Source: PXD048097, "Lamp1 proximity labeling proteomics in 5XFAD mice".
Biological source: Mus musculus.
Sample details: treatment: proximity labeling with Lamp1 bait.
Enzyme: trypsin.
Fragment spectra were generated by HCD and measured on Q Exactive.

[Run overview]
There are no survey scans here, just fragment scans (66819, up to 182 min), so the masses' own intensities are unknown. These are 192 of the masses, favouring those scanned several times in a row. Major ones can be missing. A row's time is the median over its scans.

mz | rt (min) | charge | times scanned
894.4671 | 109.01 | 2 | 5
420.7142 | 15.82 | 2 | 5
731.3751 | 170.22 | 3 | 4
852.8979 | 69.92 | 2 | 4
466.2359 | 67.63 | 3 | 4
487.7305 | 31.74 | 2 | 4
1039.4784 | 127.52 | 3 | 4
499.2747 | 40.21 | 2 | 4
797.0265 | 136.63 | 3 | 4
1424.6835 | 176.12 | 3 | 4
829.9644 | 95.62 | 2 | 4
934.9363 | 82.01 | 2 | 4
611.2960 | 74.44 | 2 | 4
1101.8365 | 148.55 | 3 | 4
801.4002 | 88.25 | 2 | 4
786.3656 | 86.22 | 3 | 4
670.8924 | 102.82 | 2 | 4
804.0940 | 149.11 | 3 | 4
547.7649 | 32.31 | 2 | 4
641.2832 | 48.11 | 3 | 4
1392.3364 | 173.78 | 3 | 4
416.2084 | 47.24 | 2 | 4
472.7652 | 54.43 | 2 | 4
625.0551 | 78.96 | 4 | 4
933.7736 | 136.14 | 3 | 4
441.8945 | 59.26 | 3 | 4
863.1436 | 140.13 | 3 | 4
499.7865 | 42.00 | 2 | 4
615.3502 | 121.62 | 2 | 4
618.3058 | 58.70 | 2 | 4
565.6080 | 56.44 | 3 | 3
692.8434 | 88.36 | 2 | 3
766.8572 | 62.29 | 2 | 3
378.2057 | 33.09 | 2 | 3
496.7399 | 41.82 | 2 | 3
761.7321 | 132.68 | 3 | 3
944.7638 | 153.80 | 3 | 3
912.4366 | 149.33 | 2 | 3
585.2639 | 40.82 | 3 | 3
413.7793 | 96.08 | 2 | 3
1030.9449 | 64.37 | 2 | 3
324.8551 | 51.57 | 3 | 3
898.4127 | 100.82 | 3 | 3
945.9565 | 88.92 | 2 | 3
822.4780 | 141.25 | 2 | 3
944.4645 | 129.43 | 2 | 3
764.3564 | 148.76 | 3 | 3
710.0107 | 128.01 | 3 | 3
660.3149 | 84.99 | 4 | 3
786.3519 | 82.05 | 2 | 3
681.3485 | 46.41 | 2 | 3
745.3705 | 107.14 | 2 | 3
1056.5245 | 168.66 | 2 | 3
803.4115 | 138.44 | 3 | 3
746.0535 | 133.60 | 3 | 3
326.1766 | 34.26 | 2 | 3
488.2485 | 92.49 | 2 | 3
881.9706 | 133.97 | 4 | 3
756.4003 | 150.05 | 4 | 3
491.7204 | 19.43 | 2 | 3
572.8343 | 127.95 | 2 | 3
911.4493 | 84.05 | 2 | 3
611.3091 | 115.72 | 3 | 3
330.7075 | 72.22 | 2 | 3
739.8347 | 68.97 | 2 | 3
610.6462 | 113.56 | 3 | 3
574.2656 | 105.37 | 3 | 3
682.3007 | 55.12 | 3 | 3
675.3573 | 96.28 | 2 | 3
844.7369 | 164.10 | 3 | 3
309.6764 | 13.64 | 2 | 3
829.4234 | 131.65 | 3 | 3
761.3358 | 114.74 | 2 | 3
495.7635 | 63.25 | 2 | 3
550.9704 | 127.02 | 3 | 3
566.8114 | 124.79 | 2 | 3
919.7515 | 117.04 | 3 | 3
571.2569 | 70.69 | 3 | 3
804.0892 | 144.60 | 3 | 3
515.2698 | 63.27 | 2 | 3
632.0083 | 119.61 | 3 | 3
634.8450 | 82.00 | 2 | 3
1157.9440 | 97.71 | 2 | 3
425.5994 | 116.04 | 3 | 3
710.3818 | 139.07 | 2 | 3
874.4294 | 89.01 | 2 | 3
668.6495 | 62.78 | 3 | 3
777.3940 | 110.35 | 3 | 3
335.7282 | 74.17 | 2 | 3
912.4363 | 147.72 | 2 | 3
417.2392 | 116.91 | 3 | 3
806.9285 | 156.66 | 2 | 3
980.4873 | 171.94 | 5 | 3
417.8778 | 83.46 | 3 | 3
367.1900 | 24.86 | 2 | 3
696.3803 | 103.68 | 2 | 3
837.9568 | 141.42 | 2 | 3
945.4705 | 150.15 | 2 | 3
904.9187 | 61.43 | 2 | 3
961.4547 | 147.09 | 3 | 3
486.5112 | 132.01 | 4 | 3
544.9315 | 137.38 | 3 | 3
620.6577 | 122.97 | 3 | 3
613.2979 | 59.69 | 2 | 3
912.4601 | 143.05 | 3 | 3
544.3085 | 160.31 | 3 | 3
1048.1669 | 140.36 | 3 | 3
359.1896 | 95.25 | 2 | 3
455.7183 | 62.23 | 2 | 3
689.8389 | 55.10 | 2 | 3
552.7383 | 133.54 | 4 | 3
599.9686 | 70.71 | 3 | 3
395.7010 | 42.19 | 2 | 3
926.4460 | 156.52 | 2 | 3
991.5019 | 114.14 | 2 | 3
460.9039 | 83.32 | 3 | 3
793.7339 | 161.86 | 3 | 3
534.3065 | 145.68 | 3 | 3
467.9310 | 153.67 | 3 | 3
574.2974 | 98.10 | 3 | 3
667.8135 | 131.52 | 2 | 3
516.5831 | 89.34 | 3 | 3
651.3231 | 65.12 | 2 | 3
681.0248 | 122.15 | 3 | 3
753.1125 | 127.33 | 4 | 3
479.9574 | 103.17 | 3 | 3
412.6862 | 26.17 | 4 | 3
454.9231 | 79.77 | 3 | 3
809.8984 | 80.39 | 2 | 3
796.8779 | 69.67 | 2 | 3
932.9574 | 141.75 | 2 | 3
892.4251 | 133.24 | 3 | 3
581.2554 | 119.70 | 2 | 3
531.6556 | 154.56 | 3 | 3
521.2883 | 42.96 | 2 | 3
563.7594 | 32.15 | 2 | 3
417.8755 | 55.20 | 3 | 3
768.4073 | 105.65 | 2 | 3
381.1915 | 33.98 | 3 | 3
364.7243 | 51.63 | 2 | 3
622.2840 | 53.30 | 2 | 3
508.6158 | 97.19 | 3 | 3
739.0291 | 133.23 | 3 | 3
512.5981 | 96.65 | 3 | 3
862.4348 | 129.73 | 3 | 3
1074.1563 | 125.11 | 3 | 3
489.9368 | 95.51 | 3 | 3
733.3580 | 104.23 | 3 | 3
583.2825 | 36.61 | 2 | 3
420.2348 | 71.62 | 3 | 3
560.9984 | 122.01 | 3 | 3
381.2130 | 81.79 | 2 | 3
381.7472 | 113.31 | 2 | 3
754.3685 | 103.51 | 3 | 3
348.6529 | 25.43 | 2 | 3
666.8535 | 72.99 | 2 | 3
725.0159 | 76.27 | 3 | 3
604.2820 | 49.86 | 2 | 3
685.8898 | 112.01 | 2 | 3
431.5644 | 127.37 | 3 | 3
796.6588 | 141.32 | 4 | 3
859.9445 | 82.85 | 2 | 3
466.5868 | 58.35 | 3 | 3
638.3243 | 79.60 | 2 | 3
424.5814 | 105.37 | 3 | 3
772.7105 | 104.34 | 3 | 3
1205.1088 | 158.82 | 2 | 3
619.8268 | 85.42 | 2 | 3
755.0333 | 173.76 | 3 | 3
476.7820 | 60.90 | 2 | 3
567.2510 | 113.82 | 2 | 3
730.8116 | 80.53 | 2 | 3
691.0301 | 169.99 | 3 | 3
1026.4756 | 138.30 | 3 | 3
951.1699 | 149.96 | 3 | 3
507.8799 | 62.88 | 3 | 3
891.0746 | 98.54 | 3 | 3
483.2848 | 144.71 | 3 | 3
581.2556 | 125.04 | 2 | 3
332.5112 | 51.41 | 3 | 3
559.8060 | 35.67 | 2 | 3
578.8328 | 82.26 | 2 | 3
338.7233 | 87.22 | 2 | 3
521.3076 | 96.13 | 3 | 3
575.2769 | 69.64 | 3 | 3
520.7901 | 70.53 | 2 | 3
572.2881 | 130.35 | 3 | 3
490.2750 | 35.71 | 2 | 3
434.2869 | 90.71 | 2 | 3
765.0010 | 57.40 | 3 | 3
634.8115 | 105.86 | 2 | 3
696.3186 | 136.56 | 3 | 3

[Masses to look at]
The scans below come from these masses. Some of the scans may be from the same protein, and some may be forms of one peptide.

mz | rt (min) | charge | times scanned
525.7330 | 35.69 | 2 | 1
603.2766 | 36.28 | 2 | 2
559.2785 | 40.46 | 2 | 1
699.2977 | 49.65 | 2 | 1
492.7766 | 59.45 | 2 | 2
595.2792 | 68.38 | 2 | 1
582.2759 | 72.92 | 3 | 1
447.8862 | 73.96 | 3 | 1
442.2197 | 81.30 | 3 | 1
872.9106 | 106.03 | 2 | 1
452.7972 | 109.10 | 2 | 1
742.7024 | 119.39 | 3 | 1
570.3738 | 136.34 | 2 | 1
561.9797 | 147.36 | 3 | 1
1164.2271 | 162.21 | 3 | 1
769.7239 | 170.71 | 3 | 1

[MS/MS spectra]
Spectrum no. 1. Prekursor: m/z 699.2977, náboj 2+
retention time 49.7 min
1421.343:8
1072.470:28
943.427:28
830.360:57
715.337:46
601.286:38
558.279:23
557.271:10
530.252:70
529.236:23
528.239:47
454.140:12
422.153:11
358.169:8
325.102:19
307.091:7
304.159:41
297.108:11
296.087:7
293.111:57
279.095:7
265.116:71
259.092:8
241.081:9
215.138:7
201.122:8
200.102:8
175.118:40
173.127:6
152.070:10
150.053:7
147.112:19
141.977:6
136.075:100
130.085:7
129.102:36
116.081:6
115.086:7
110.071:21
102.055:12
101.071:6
Fragment assignments: -
Ranked matches: unidentified

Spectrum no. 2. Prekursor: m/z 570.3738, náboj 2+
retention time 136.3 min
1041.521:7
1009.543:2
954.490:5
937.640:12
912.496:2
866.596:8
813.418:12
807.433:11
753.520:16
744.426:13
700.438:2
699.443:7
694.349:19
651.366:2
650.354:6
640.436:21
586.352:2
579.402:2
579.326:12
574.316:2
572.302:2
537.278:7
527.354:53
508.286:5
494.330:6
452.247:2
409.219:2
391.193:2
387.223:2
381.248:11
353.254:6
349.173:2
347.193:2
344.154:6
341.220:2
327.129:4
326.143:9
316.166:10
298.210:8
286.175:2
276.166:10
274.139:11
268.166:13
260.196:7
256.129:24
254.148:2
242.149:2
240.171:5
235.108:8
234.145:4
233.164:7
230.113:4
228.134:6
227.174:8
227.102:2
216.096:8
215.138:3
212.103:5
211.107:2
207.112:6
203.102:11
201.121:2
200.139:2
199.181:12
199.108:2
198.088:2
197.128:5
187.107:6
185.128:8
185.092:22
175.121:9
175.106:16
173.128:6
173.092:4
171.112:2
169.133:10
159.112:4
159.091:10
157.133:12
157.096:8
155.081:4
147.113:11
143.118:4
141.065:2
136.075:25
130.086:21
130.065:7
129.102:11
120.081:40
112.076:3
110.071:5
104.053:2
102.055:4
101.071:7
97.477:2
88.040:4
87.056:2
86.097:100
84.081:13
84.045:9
Fragment assignments: 147.11: y1, 260.20: y2, 527.35: y5, 640.44: y6, 753.52: y7, 866.60: y8, 937.64: y9, 203.10: b2, 274.14: b3, 387.22: b4, 129.10: y1-18, 130.09: y1-17, 185.09: b2-18, 256.13: b3-18, 175.11: a2, 268.17: int LPG, 286.18: int TAL, 298.21: int ALL, 381.25: int LLPG, 84.08: imm K-17, 86.10: imm L/I
Ranked matches:
#1 TTALLLPGIIK (near certain, 99%)
Source protein: Guanylate cyclase soluble subunit alpha-1 (Gucy1a1, Q9ERL9)
Probable second peptide in the scan: VSFLDAVSFR [z=2] - 187.11: b2, 409.22: y3, 508.29: y4, 579.33: y5, 694.35: y6, 807.43: y7

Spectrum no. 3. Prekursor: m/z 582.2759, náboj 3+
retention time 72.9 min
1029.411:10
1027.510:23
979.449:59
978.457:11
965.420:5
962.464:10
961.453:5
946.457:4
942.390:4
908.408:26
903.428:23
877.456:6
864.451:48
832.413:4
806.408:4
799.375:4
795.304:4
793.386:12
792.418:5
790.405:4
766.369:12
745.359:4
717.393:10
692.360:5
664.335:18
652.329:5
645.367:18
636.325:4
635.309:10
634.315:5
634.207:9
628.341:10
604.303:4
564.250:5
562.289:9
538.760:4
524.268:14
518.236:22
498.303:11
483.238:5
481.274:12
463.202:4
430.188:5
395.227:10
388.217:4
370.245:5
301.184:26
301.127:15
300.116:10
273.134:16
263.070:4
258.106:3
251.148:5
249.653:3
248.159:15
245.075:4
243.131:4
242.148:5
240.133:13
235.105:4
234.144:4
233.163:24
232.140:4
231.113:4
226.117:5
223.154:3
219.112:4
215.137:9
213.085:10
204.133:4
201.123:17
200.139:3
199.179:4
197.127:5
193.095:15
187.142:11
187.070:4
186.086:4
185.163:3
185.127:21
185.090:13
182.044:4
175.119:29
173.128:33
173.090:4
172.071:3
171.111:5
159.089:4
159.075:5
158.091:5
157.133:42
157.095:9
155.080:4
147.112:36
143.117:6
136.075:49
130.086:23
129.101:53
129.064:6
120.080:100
Fragment assignments: 147.11: y1, 248.16: y2, 395.23: y3, 524.27: y4, 652.33: y5, 1029.41: y8, 370.25: b3, 498.30: b4, 249.65: b4^2, 645.37: b5, 946.46: b8, 129.10: y1-18, 130.09: y1-17, 634.32: y5-18, 635.31: y5-17, 965.42: y8-64, 240.13: b2-17, 120.08: b2-18^2, 481.27: b4-17, 628.34: b5-17
Ranked matches:
#1 KQIQFADDM(+15.99)QEFTK (near certain, 99%)
Source protein: S-adenosylhomocysteine hydrolase-like protein 1 (Ahcyl1, Q80SW1)

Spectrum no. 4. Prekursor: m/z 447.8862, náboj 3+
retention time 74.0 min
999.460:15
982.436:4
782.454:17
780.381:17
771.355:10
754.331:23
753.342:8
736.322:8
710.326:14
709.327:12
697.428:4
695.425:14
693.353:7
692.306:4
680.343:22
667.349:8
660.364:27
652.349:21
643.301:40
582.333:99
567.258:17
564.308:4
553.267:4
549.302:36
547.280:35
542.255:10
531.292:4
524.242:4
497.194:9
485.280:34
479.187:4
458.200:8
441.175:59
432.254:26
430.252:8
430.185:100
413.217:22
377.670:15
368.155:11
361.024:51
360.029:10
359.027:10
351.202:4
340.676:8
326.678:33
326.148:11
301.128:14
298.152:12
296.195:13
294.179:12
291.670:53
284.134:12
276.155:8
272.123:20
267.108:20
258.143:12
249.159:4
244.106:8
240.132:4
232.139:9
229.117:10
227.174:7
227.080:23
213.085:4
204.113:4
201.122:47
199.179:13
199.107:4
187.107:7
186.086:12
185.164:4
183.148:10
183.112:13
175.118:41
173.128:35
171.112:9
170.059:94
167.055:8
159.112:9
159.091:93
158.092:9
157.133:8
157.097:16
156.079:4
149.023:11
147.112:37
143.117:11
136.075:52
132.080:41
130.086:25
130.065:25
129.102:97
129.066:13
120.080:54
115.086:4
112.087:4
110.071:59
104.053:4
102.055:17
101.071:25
Fragment assignments: 147.11: y1, 276.16: y2, 413.22: y3, 542.26: y4, 643.30: y5, 771.36: y6, 999.46: y8, 244.11: b2, 458.20: b4, 129.10: y1-18, 130.09: y1-17, 258.14: y2-18, 524.24: y4-18, 753.34: y6-18, 754.33: y6-17, 377.67: y6-17^2, 982.44: y8-17, 553.27: b5-18, 101.07: imm Q, 102.06: imm E, 110.07: imm H, 159.09: imm W
Ranked matches:
#1 WGVDLQTEHEK (near certain, 99%)
Source protein: Asparaginyl-tRNA synthetase (Nars2, Q8BGV0)

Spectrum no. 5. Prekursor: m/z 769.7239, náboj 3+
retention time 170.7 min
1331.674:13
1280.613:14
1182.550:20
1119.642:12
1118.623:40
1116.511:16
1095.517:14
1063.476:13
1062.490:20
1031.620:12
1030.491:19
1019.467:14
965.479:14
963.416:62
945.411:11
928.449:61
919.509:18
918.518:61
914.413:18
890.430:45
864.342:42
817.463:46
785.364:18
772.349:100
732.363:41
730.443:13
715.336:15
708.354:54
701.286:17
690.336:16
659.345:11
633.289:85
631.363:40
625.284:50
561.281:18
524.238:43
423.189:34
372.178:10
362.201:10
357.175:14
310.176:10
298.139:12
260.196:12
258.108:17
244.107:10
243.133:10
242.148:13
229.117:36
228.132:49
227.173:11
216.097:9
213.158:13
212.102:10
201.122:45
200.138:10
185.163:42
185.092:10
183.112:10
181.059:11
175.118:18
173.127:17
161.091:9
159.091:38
Fragment assignments: 260.20: y2, 631.36: y5, 817.46: y7, 918.52: y8, 1118.62: y10, 228.13: b2, 357.18: b3, 785.36: b7, 914.41: b8, 200.14: a2, 372.18: int LEE
Ranked matches:
#1 VQEDLEAEFQSLTSVLEELK (near certain, 99%)
Source protein: Fibronectin type III and SPRY domain-containing protein 1 (Fsd1, Q7TPM6)
Probable second peptide in the scan: WGEAGAEYVVESTGVFTTM(+15.99)EK [z=3] - 244.11: b2, 423.19: y3, 524.24: y4, 625.28: y5, 701.29: b7, 772.35: y6, 963.42: b9, 1062.49: b10

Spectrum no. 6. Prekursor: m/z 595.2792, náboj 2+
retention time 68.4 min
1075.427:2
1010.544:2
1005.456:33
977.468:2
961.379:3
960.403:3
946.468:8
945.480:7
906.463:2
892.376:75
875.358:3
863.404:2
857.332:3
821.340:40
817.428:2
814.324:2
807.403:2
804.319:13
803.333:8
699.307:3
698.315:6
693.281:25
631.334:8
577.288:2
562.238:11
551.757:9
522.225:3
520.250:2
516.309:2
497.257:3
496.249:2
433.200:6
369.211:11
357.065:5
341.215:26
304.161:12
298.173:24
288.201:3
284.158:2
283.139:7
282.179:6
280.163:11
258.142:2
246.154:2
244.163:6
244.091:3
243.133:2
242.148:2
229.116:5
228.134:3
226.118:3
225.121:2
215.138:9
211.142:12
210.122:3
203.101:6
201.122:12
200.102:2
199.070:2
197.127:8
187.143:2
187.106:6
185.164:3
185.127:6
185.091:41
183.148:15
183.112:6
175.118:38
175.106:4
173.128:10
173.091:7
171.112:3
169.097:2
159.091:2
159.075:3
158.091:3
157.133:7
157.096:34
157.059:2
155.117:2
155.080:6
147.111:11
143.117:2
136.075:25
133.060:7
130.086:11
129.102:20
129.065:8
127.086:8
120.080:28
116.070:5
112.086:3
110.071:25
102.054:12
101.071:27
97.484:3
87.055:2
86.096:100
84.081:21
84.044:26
Fragment assignments: 175.12: y1, 304.16: y2, 433.20: y3, 562.24: y4, 693.28: y5, 821.34: y6, 892.38: y7, 1005.46: y8, 551.76: y9^2, 185.09: b2, 298.17: b3, 369.21: b4, 158.09: y1-17, 803.33: y6-18, 804.32: y6-17, 875.36: y7-17, 280.16: b3-18, 157.10: a2, 341.22: a4, 157.13: int LA-28, 183.15: int PL-28, 185.13: int LA, 200.10: int AQ, 211.14: int PL, 282.18: int PLA, 84.04: imm E-18, 86.10: imm L/I, 101.07: imm Q, 102.05: imm E, 112.09: imm R-17
Ranked matches:
#1 SPLAQMEEER (near certain, 99%)
Source protein: Septin-7 (Septin7, O55131)

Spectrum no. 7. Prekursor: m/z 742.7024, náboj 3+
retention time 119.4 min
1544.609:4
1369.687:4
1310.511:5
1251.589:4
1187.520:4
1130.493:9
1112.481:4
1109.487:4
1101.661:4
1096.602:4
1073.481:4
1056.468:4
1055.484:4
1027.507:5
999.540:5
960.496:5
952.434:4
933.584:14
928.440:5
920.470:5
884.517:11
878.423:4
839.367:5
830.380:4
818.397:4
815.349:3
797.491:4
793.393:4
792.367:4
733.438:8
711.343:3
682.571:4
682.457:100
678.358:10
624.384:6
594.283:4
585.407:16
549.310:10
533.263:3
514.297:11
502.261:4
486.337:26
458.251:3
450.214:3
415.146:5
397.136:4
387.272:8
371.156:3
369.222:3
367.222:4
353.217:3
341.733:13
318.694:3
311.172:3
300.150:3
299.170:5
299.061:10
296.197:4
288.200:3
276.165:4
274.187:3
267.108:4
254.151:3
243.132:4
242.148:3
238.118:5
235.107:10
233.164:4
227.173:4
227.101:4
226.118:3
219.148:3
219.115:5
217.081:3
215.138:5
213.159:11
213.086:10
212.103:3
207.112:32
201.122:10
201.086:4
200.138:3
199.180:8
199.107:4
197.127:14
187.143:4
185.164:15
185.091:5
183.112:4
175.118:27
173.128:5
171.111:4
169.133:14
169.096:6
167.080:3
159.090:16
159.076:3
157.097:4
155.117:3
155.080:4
Fragment assignments: 175.12: y1, 274.19: y2, 387.27: y3, 486.34: y4, 585.41: y5, 682.46: y6, 341.73: y6^2, 797.49: y7, 884.52: y8, 999.54: y9, 1096.60: y10, 1369.69: y13, 818.40: y15^2, 235.11: b2, 1073.48: b9, 1130.49: b10, 1544.61: b14, 839.37: b7-18, 1112.48: b10-18, 207.11: a2, 155.08: int GP, 159.08: int TG, 169.13: int PV-28, 185.09: int PD-28, 185.16: int VI-28, 197.13: int PV, 213.09: int PD, 213.16: int VI, 217.08: int DT, 267.11: int HE, 296.20: int PVV, 371.16: int DTGP, 415.15: int PDSD, 159.09: imm W
Ranked matches:
#1 AYGWLHEDTGPDSDPVVIVR (near certain, 99%)
Source protein: NACHT and WD repeat domain-containing protein 2 (Nwd2, Q6P5U7)

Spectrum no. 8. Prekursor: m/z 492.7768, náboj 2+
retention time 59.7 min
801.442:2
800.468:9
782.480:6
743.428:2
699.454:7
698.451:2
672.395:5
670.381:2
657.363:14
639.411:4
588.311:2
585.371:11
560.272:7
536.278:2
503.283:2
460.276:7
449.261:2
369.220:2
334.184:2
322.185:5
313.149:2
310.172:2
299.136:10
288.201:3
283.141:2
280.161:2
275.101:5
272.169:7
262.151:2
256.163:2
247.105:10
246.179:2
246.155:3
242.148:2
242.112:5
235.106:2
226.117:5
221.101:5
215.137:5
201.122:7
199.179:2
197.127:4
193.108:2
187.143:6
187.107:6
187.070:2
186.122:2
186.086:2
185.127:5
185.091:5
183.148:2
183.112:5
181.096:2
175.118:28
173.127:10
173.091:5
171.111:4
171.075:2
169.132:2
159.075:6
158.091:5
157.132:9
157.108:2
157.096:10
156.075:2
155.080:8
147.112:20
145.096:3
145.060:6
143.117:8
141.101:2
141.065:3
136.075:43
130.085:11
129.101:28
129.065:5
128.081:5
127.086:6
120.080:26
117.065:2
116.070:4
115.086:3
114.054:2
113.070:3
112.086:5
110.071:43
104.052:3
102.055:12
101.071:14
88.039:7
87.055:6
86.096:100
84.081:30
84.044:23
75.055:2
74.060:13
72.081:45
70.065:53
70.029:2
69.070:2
Fragment assignments: 175.12: y1, 262.15: y2, 585.37: y5, 672.40: y6, 743.43: y7, 800.47: y8, 449.26: y9^2, 185.09: b2, 242.11: b3, 313.15: b4, 157.11: y1-18, 158.09: y1-17, 157.10: a2, 226.12: int PGA, 70.07: imm P, 86.10: imm L/I, 112.09: imm R-17
Ranked matches:
#1 SPGASPLLSR (near certain, 99%)
Source protein: La-related protein 6 (Larp6, Q8BN59)

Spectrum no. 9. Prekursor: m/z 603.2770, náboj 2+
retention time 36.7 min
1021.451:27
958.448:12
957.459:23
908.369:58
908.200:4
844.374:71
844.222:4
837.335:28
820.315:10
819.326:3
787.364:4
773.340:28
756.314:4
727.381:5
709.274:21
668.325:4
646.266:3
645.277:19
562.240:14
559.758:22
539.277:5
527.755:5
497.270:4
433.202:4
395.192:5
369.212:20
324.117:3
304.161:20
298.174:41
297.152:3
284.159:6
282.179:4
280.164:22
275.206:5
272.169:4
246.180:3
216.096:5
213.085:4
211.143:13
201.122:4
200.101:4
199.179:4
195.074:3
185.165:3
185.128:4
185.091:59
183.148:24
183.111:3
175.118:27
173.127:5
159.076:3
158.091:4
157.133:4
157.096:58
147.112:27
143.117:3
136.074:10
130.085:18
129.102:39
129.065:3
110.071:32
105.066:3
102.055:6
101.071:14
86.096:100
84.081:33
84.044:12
Relative to scan 6, the neutral mass is about 16.00 Da heavier. Shared peaks include that scan's b2, b3, b4, y1, y2, y3 and y4. Shifted by that mass, divided by the ion's charge: that scan's y5 to 709.27, y6 to 837.34, y7 to 908.37, y8 to 1021.45, y9^2 to 559.76.
Fragment assignments: 175.12: y1, 304.16: y2, 433.20: y3, 562.24: y4, 709.27: y5, 837.34: y6, 908.37: y7, 1021.45: y8, 559.76: y9^2, 185.09: b2, 298.17: b3, 369.21: b4, 497.27: b5, 773.34: b7, 158.09: y1-17, 645.28: y5-64, 819.33: y6-18, 820.32: y6-17, 844.37: y7-64, 957.46: y8-64, 527.76: y9-64^2, 280.16: b3-18, 756.31: b7-17, 157.10: a2, 157.13: int LA-28, 183.15: int PL-28, 185.13: int LA, 200.10: int AQ, 211.14: int PL, 282.18: int PLA, 84.04: imm E-18, 86.10: imm L/I, 101.07: imm Q, 102.06: imm E
Ranked matches:
#1 SPLAQM(+15.99)EEER (near certain, 99%)
Source protein: Septin-7 (Septin7, O55131)

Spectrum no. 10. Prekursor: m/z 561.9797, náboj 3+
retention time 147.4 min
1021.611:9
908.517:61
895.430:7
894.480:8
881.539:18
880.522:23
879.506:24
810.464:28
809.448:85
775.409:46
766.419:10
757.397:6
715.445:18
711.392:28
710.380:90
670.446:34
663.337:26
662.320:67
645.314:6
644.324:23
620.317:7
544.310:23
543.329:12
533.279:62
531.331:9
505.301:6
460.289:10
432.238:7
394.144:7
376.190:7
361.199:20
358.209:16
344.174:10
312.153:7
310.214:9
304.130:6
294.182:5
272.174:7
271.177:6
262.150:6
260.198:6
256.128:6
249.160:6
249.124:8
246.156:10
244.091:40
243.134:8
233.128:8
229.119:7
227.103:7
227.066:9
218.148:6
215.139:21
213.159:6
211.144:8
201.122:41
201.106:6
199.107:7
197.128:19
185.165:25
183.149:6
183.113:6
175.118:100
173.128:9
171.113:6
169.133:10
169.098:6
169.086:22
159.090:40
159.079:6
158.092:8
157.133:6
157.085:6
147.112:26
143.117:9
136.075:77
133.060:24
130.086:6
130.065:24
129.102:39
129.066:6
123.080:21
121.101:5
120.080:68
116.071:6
Fragment assignments: -
Ranked matches: no peptide assigned

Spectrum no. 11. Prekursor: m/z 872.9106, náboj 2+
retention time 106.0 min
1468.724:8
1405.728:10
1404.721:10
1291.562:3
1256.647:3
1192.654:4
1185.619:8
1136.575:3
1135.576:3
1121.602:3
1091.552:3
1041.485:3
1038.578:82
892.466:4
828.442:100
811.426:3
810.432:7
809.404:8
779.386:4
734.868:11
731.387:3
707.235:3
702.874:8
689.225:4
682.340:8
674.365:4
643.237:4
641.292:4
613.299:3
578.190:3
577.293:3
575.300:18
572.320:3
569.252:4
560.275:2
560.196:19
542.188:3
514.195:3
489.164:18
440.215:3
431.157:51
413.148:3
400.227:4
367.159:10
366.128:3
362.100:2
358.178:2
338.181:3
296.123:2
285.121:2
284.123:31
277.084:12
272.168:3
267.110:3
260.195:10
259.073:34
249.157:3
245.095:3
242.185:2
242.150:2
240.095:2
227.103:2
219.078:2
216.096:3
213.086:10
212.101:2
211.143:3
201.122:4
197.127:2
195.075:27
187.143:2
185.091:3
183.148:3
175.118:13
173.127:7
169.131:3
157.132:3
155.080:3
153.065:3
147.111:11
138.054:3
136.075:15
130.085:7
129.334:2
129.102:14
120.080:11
Fragment assignments: 147.11: y1, 260.20: y2, 575.30: y5, 674.37: y6, 731.39: y7, 828.44: y8, 1038.58: y10, 1185.62: y11, 1256.65: y12, 1468.72: y14, 734.87: y14^2, 277.08: b2, 489.16: b4, 560.20: b5, 707.24: b6, 129.10: y1-18, 130.09: y1-17, 242.19: y2-18, 810.43: y8-18, 1192.65: y12-64, 1404.72: y14-64, 213.09: b2-64, 259.07: b2-18, 542.19: b5-18, 643.24: b6-64, 689.23: b6-18, 155.08: int PG, 183.15: int PL-28, 211.14: int PL, 219.08: int AM(+15.99), 245.10: int M(+15.99)P, 284.12: int PDA, 358.18: int M(+15.99)PL, 431.16: int M(+15.99)PDA, 440.22: int PGVGE, 569.25: int PGVGEE, 641.29: int PDAM(+15.99)PL, 1405.73: y14-64 M+1
Ranked matches:
#1 (+42.01)-SM(+15.99)PDAM(+15.99)PLPGVGEELK (near certain, 99%)
Source protein: S-adenosylhomocysteine hydrolase-like protein 1 (Ahcyl1, Q80SW1)

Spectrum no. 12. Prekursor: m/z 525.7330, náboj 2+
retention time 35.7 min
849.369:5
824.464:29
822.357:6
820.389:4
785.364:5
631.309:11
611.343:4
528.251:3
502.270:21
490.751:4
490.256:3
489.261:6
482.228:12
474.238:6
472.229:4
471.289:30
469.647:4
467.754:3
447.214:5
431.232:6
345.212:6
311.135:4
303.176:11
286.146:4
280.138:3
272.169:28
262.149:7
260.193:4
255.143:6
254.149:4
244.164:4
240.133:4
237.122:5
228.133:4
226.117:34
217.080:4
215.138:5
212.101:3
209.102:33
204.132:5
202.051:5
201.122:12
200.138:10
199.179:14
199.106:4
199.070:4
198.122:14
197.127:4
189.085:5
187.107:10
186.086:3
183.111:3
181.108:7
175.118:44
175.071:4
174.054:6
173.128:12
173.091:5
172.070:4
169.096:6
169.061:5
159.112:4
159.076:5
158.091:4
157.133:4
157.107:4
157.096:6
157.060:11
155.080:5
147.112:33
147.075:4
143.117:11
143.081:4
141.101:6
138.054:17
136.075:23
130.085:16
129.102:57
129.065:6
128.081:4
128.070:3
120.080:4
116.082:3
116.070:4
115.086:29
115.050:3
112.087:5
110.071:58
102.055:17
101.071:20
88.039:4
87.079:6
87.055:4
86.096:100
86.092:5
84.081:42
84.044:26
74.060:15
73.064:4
Fragment assignments: -
Ranked matches: no peptide assigned

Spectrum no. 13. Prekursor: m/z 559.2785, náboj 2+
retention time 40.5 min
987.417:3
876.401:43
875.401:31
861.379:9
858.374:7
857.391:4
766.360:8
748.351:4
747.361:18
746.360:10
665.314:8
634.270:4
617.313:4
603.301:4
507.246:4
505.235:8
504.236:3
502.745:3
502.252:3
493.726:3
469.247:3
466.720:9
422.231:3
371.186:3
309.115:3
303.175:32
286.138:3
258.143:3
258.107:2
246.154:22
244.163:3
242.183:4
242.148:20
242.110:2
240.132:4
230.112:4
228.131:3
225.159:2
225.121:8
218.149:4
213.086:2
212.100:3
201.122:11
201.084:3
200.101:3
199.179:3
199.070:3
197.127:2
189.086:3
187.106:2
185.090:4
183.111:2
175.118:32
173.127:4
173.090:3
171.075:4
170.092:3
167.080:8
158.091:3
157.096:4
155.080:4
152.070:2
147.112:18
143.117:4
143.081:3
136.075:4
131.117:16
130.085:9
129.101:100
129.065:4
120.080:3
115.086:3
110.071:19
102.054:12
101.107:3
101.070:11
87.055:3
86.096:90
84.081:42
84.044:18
Fragment assignments: 175.12: y1, 303.18: y2, 505.24: y4, 634.27: y5, 747.36: y6, 876.40: y7, 502.75: y8^2, 242.15: b2, 371.19: b3, 158.09: y1-17, 858.37: y7-18, 987.42: y8-17, 493.73: y8-18^2, 225.12: b2-17, 84.04: imm E-18, 86.10: imm L/I, 101.07: imm Q, 102.05: imm E
Ranked matches:
#1 LQELESDQR (near certain, 99%)
Source protein: A-kinase anchor protein 9 (Akap9, Q70FJ1)

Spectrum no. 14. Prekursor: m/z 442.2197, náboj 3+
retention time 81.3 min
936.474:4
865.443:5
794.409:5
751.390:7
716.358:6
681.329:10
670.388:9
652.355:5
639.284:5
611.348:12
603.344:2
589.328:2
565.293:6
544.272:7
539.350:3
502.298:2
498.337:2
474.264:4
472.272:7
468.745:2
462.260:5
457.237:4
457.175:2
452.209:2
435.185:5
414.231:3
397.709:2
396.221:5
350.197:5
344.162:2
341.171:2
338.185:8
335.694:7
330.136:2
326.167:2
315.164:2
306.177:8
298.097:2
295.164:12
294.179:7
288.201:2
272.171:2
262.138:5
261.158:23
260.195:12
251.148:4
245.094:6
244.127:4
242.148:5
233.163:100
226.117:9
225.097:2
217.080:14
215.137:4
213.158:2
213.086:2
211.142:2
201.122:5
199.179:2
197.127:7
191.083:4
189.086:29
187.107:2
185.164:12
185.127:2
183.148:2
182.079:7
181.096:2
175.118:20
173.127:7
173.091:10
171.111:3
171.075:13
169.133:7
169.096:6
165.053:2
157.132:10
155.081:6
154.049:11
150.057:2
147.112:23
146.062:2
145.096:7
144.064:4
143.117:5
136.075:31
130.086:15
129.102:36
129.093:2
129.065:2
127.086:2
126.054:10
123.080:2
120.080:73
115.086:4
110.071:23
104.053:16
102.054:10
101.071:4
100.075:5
Fragment assignments: 147.11: y1, 294.18: y2, 457.24: y3, 544.27: y4, 681.33: y5, 341.17: y5^2, 794.41: y6, 397.71: y6^2, 865.44: y7, 936.47: y8, 468.75: y8^2, 217.08: b2, 129.10: y1-18, 130.09: y1-17, 189.09: a2, 226.12: int ATA-18, 244.13: int ATA, 315.16: int ATAA, 102.05: imm E, 110.07: imm H, 120.08: imm F, 136.08: imm Y
Ranked matches:
#1 SEATAAIHSYFK (very likely, 90%)
Source protein: Asparaginyl-tRNA synthetase (Nars2, Q8BGV0)

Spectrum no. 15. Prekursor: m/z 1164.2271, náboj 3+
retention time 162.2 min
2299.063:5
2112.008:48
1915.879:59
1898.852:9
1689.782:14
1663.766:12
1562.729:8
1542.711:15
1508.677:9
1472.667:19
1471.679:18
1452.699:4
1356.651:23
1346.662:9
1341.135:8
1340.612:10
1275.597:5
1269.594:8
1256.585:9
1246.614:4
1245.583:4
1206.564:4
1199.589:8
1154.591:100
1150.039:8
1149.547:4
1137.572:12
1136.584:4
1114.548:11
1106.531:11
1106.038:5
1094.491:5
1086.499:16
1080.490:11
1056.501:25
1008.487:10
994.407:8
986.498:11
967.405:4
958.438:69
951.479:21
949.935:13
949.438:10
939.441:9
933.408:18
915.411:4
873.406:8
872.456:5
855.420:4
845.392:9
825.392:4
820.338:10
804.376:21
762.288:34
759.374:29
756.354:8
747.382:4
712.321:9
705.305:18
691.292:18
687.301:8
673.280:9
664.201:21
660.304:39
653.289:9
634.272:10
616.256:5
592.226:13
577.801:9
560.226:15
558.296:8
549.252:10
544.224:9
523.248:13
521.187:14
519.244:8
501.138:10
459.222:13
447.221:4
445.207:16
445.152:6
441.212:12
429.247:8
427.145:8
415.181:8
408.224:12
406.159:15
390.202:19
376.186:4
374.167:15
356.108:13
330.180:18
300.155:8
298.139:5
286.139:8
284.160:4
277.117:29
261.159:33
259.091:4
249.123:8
Fragment assignments: 408.22: y3, 523.25: y4, 660.30: y5, 759.37: y6, 872.46: y7, 986.50: y8, 1154.59: y10, 577.80: y10^2, 1356.65: y12, 1471.68: y13, 1542.71: y14, 1689.78: y15, 845.39: y15^2, 1915.88: y17, 958.44: y17^2, 2112.01: y19, 1056.50: y19^2, 1106.04: y20^2, 1149.55: y21^2, 261.16: b2, 390.20: b3, 519.24: b4, 634.27: b5, 705.31: b6, 804.38: b7, 933.41: b8, 1080.49: b9, 855.42: y7-17, 1136.58: y10-18, 1137.57: y10-17, 1898.85: y17-17, 949.44: y17-18^2, 949.94: y17-17^2, 616.26: b5-18, 687.30: b6-18, 915.41: b8-18, 1663.77: b30-18^2, 249.12: int FE-28, 259.09: int EE, 277.12: int FE, 284.16: int SVP, 286.14: int DAV, 300.16: int AVE, 374.17: int PEF, 376.19: int VEF, 406.16: int FEE, 415.18: int EDAV, 445.15: int EEDA, 445.21: int PEFA, 447.22: int AVEF, 521.19: int FEED, 1106.53: y20^2 M+1, 1150.04: y21^2 M+1
Ranked matches:
#1 IFEEDAVEFISVPVPEFADSDPANIVHDFNK (near certain, 99%)
Source protein: Integral membrane protein 2B (Itm2b, O89051)

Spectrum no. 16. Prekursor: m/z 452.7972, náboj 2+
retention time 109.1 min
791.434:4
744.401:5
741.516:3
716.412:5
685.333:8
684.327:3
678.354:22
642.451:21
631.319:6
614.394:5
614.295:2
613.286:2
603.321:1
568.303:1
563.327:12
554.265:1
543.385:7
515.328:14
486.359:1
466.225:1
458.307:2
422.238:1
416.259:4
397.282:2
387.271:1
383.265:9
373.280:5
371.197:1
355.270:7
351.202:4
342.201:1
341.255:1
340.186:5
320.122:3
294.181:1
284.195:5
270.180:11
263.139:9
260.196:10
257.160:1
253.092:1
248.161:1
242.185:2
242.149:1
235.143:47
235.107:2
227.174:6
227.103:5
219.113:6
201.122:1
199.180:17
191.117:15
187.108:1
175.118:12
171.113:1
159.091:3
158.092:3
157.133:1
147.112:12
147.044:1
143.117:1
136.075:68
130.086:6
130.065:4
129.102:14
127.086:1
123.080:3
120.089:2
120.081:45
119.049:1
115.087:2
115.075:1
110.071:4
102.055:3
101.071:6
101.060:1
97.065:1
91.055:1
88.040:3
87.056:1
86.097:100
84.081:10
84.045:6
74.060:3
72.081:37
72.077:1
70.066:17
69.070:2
Fragment assignments: 147.11: y1, 260.20: y2, 373.28: y3, 486.36: y4, 543.39: y5, 642.45: y6, 741.52: y7, 263.14: b2, 129.10: y1-18, 130.09: y1-17, 242.19: y2-18, 355.27: y3-18, 235.14: a2, 143.12: int GL-28, 171.11: int GL, 270.18: int VGL, 284.20: int GLI, 383.27: int VGLI, 397.28: int GLII, 72.08: imm V, 84.08: imm K-17, 86.10: imm L/I, 136.08: imm Y
Ranked matches:
#1 YVVGLIIK (near certain, 99%)
Source protein: Exportin-1 (Xpo1, Q6P5F9)
Probable second peptide in the scan: ILDFGLAR [z=2] - 175.12: y1, 227.17: b2, 342.20: b3, 416.26: y4, 563.33: y5, 678.35: y6, 791.43: y7

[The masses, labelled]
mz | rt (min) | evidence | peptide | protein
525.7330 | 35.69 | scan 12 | unknown | -
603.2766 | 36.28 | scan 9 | SPLAQM(+15.99)EEER | Septin7
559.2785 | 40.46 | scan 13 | LQELESDQR | Akap9
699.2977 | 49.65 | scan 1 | unknown | -
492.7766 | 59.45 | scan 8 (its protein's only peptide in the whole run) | SPGASPLLSR | Larp6 (rests on one peptide)
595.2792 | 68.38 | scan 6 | SPLAQMEEER | Septin7
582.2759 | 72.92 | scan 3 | KQIQFADDM(+15.99)QEFTK | Ahcyl1
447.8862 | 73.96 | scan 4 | WGVDLQTEHEK | Nars2
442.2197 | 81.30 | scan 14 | SEATAAIHSYFK | Nars2
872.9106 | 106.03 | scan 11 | (+42.01)-SM(+15.99)PDAM(+15.99)PLPGVGEELK | Ahcyl1
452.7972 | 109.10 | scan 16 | YVVGLIIK | Xpo1
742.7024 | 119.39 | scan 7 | AYGWLHEDTGPDSDPVVIVR | Nwd2
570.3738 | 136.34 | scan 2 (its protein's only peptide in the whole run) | TTALLLPGIIK | Gucy1a1 (rests on one peptide)
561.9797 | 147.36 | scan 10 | unknown | -
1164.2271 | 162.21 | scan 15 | IFEEDAVEFISVPVPEFADSDPANIVHDFNK | Itm2b
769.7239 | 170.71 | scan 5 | VQEDLEAEFQSLTSVLEELK | Fsd1

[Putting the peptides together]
- Scans 3 and 11: 2 peptides of S-adenosylhomocysteine hydrolase-like protein 1 (Ahcyl1, Q80SW1). These scans cover residues 2-17 and 40-53 of its 530 residues.
- Scans 4 and 14: 2 peptides of Asparaginyl-tRNA synthetase (Nars2, Q8BGV0). These scans cover residues 160-171 and 343-353 of its 477 residues.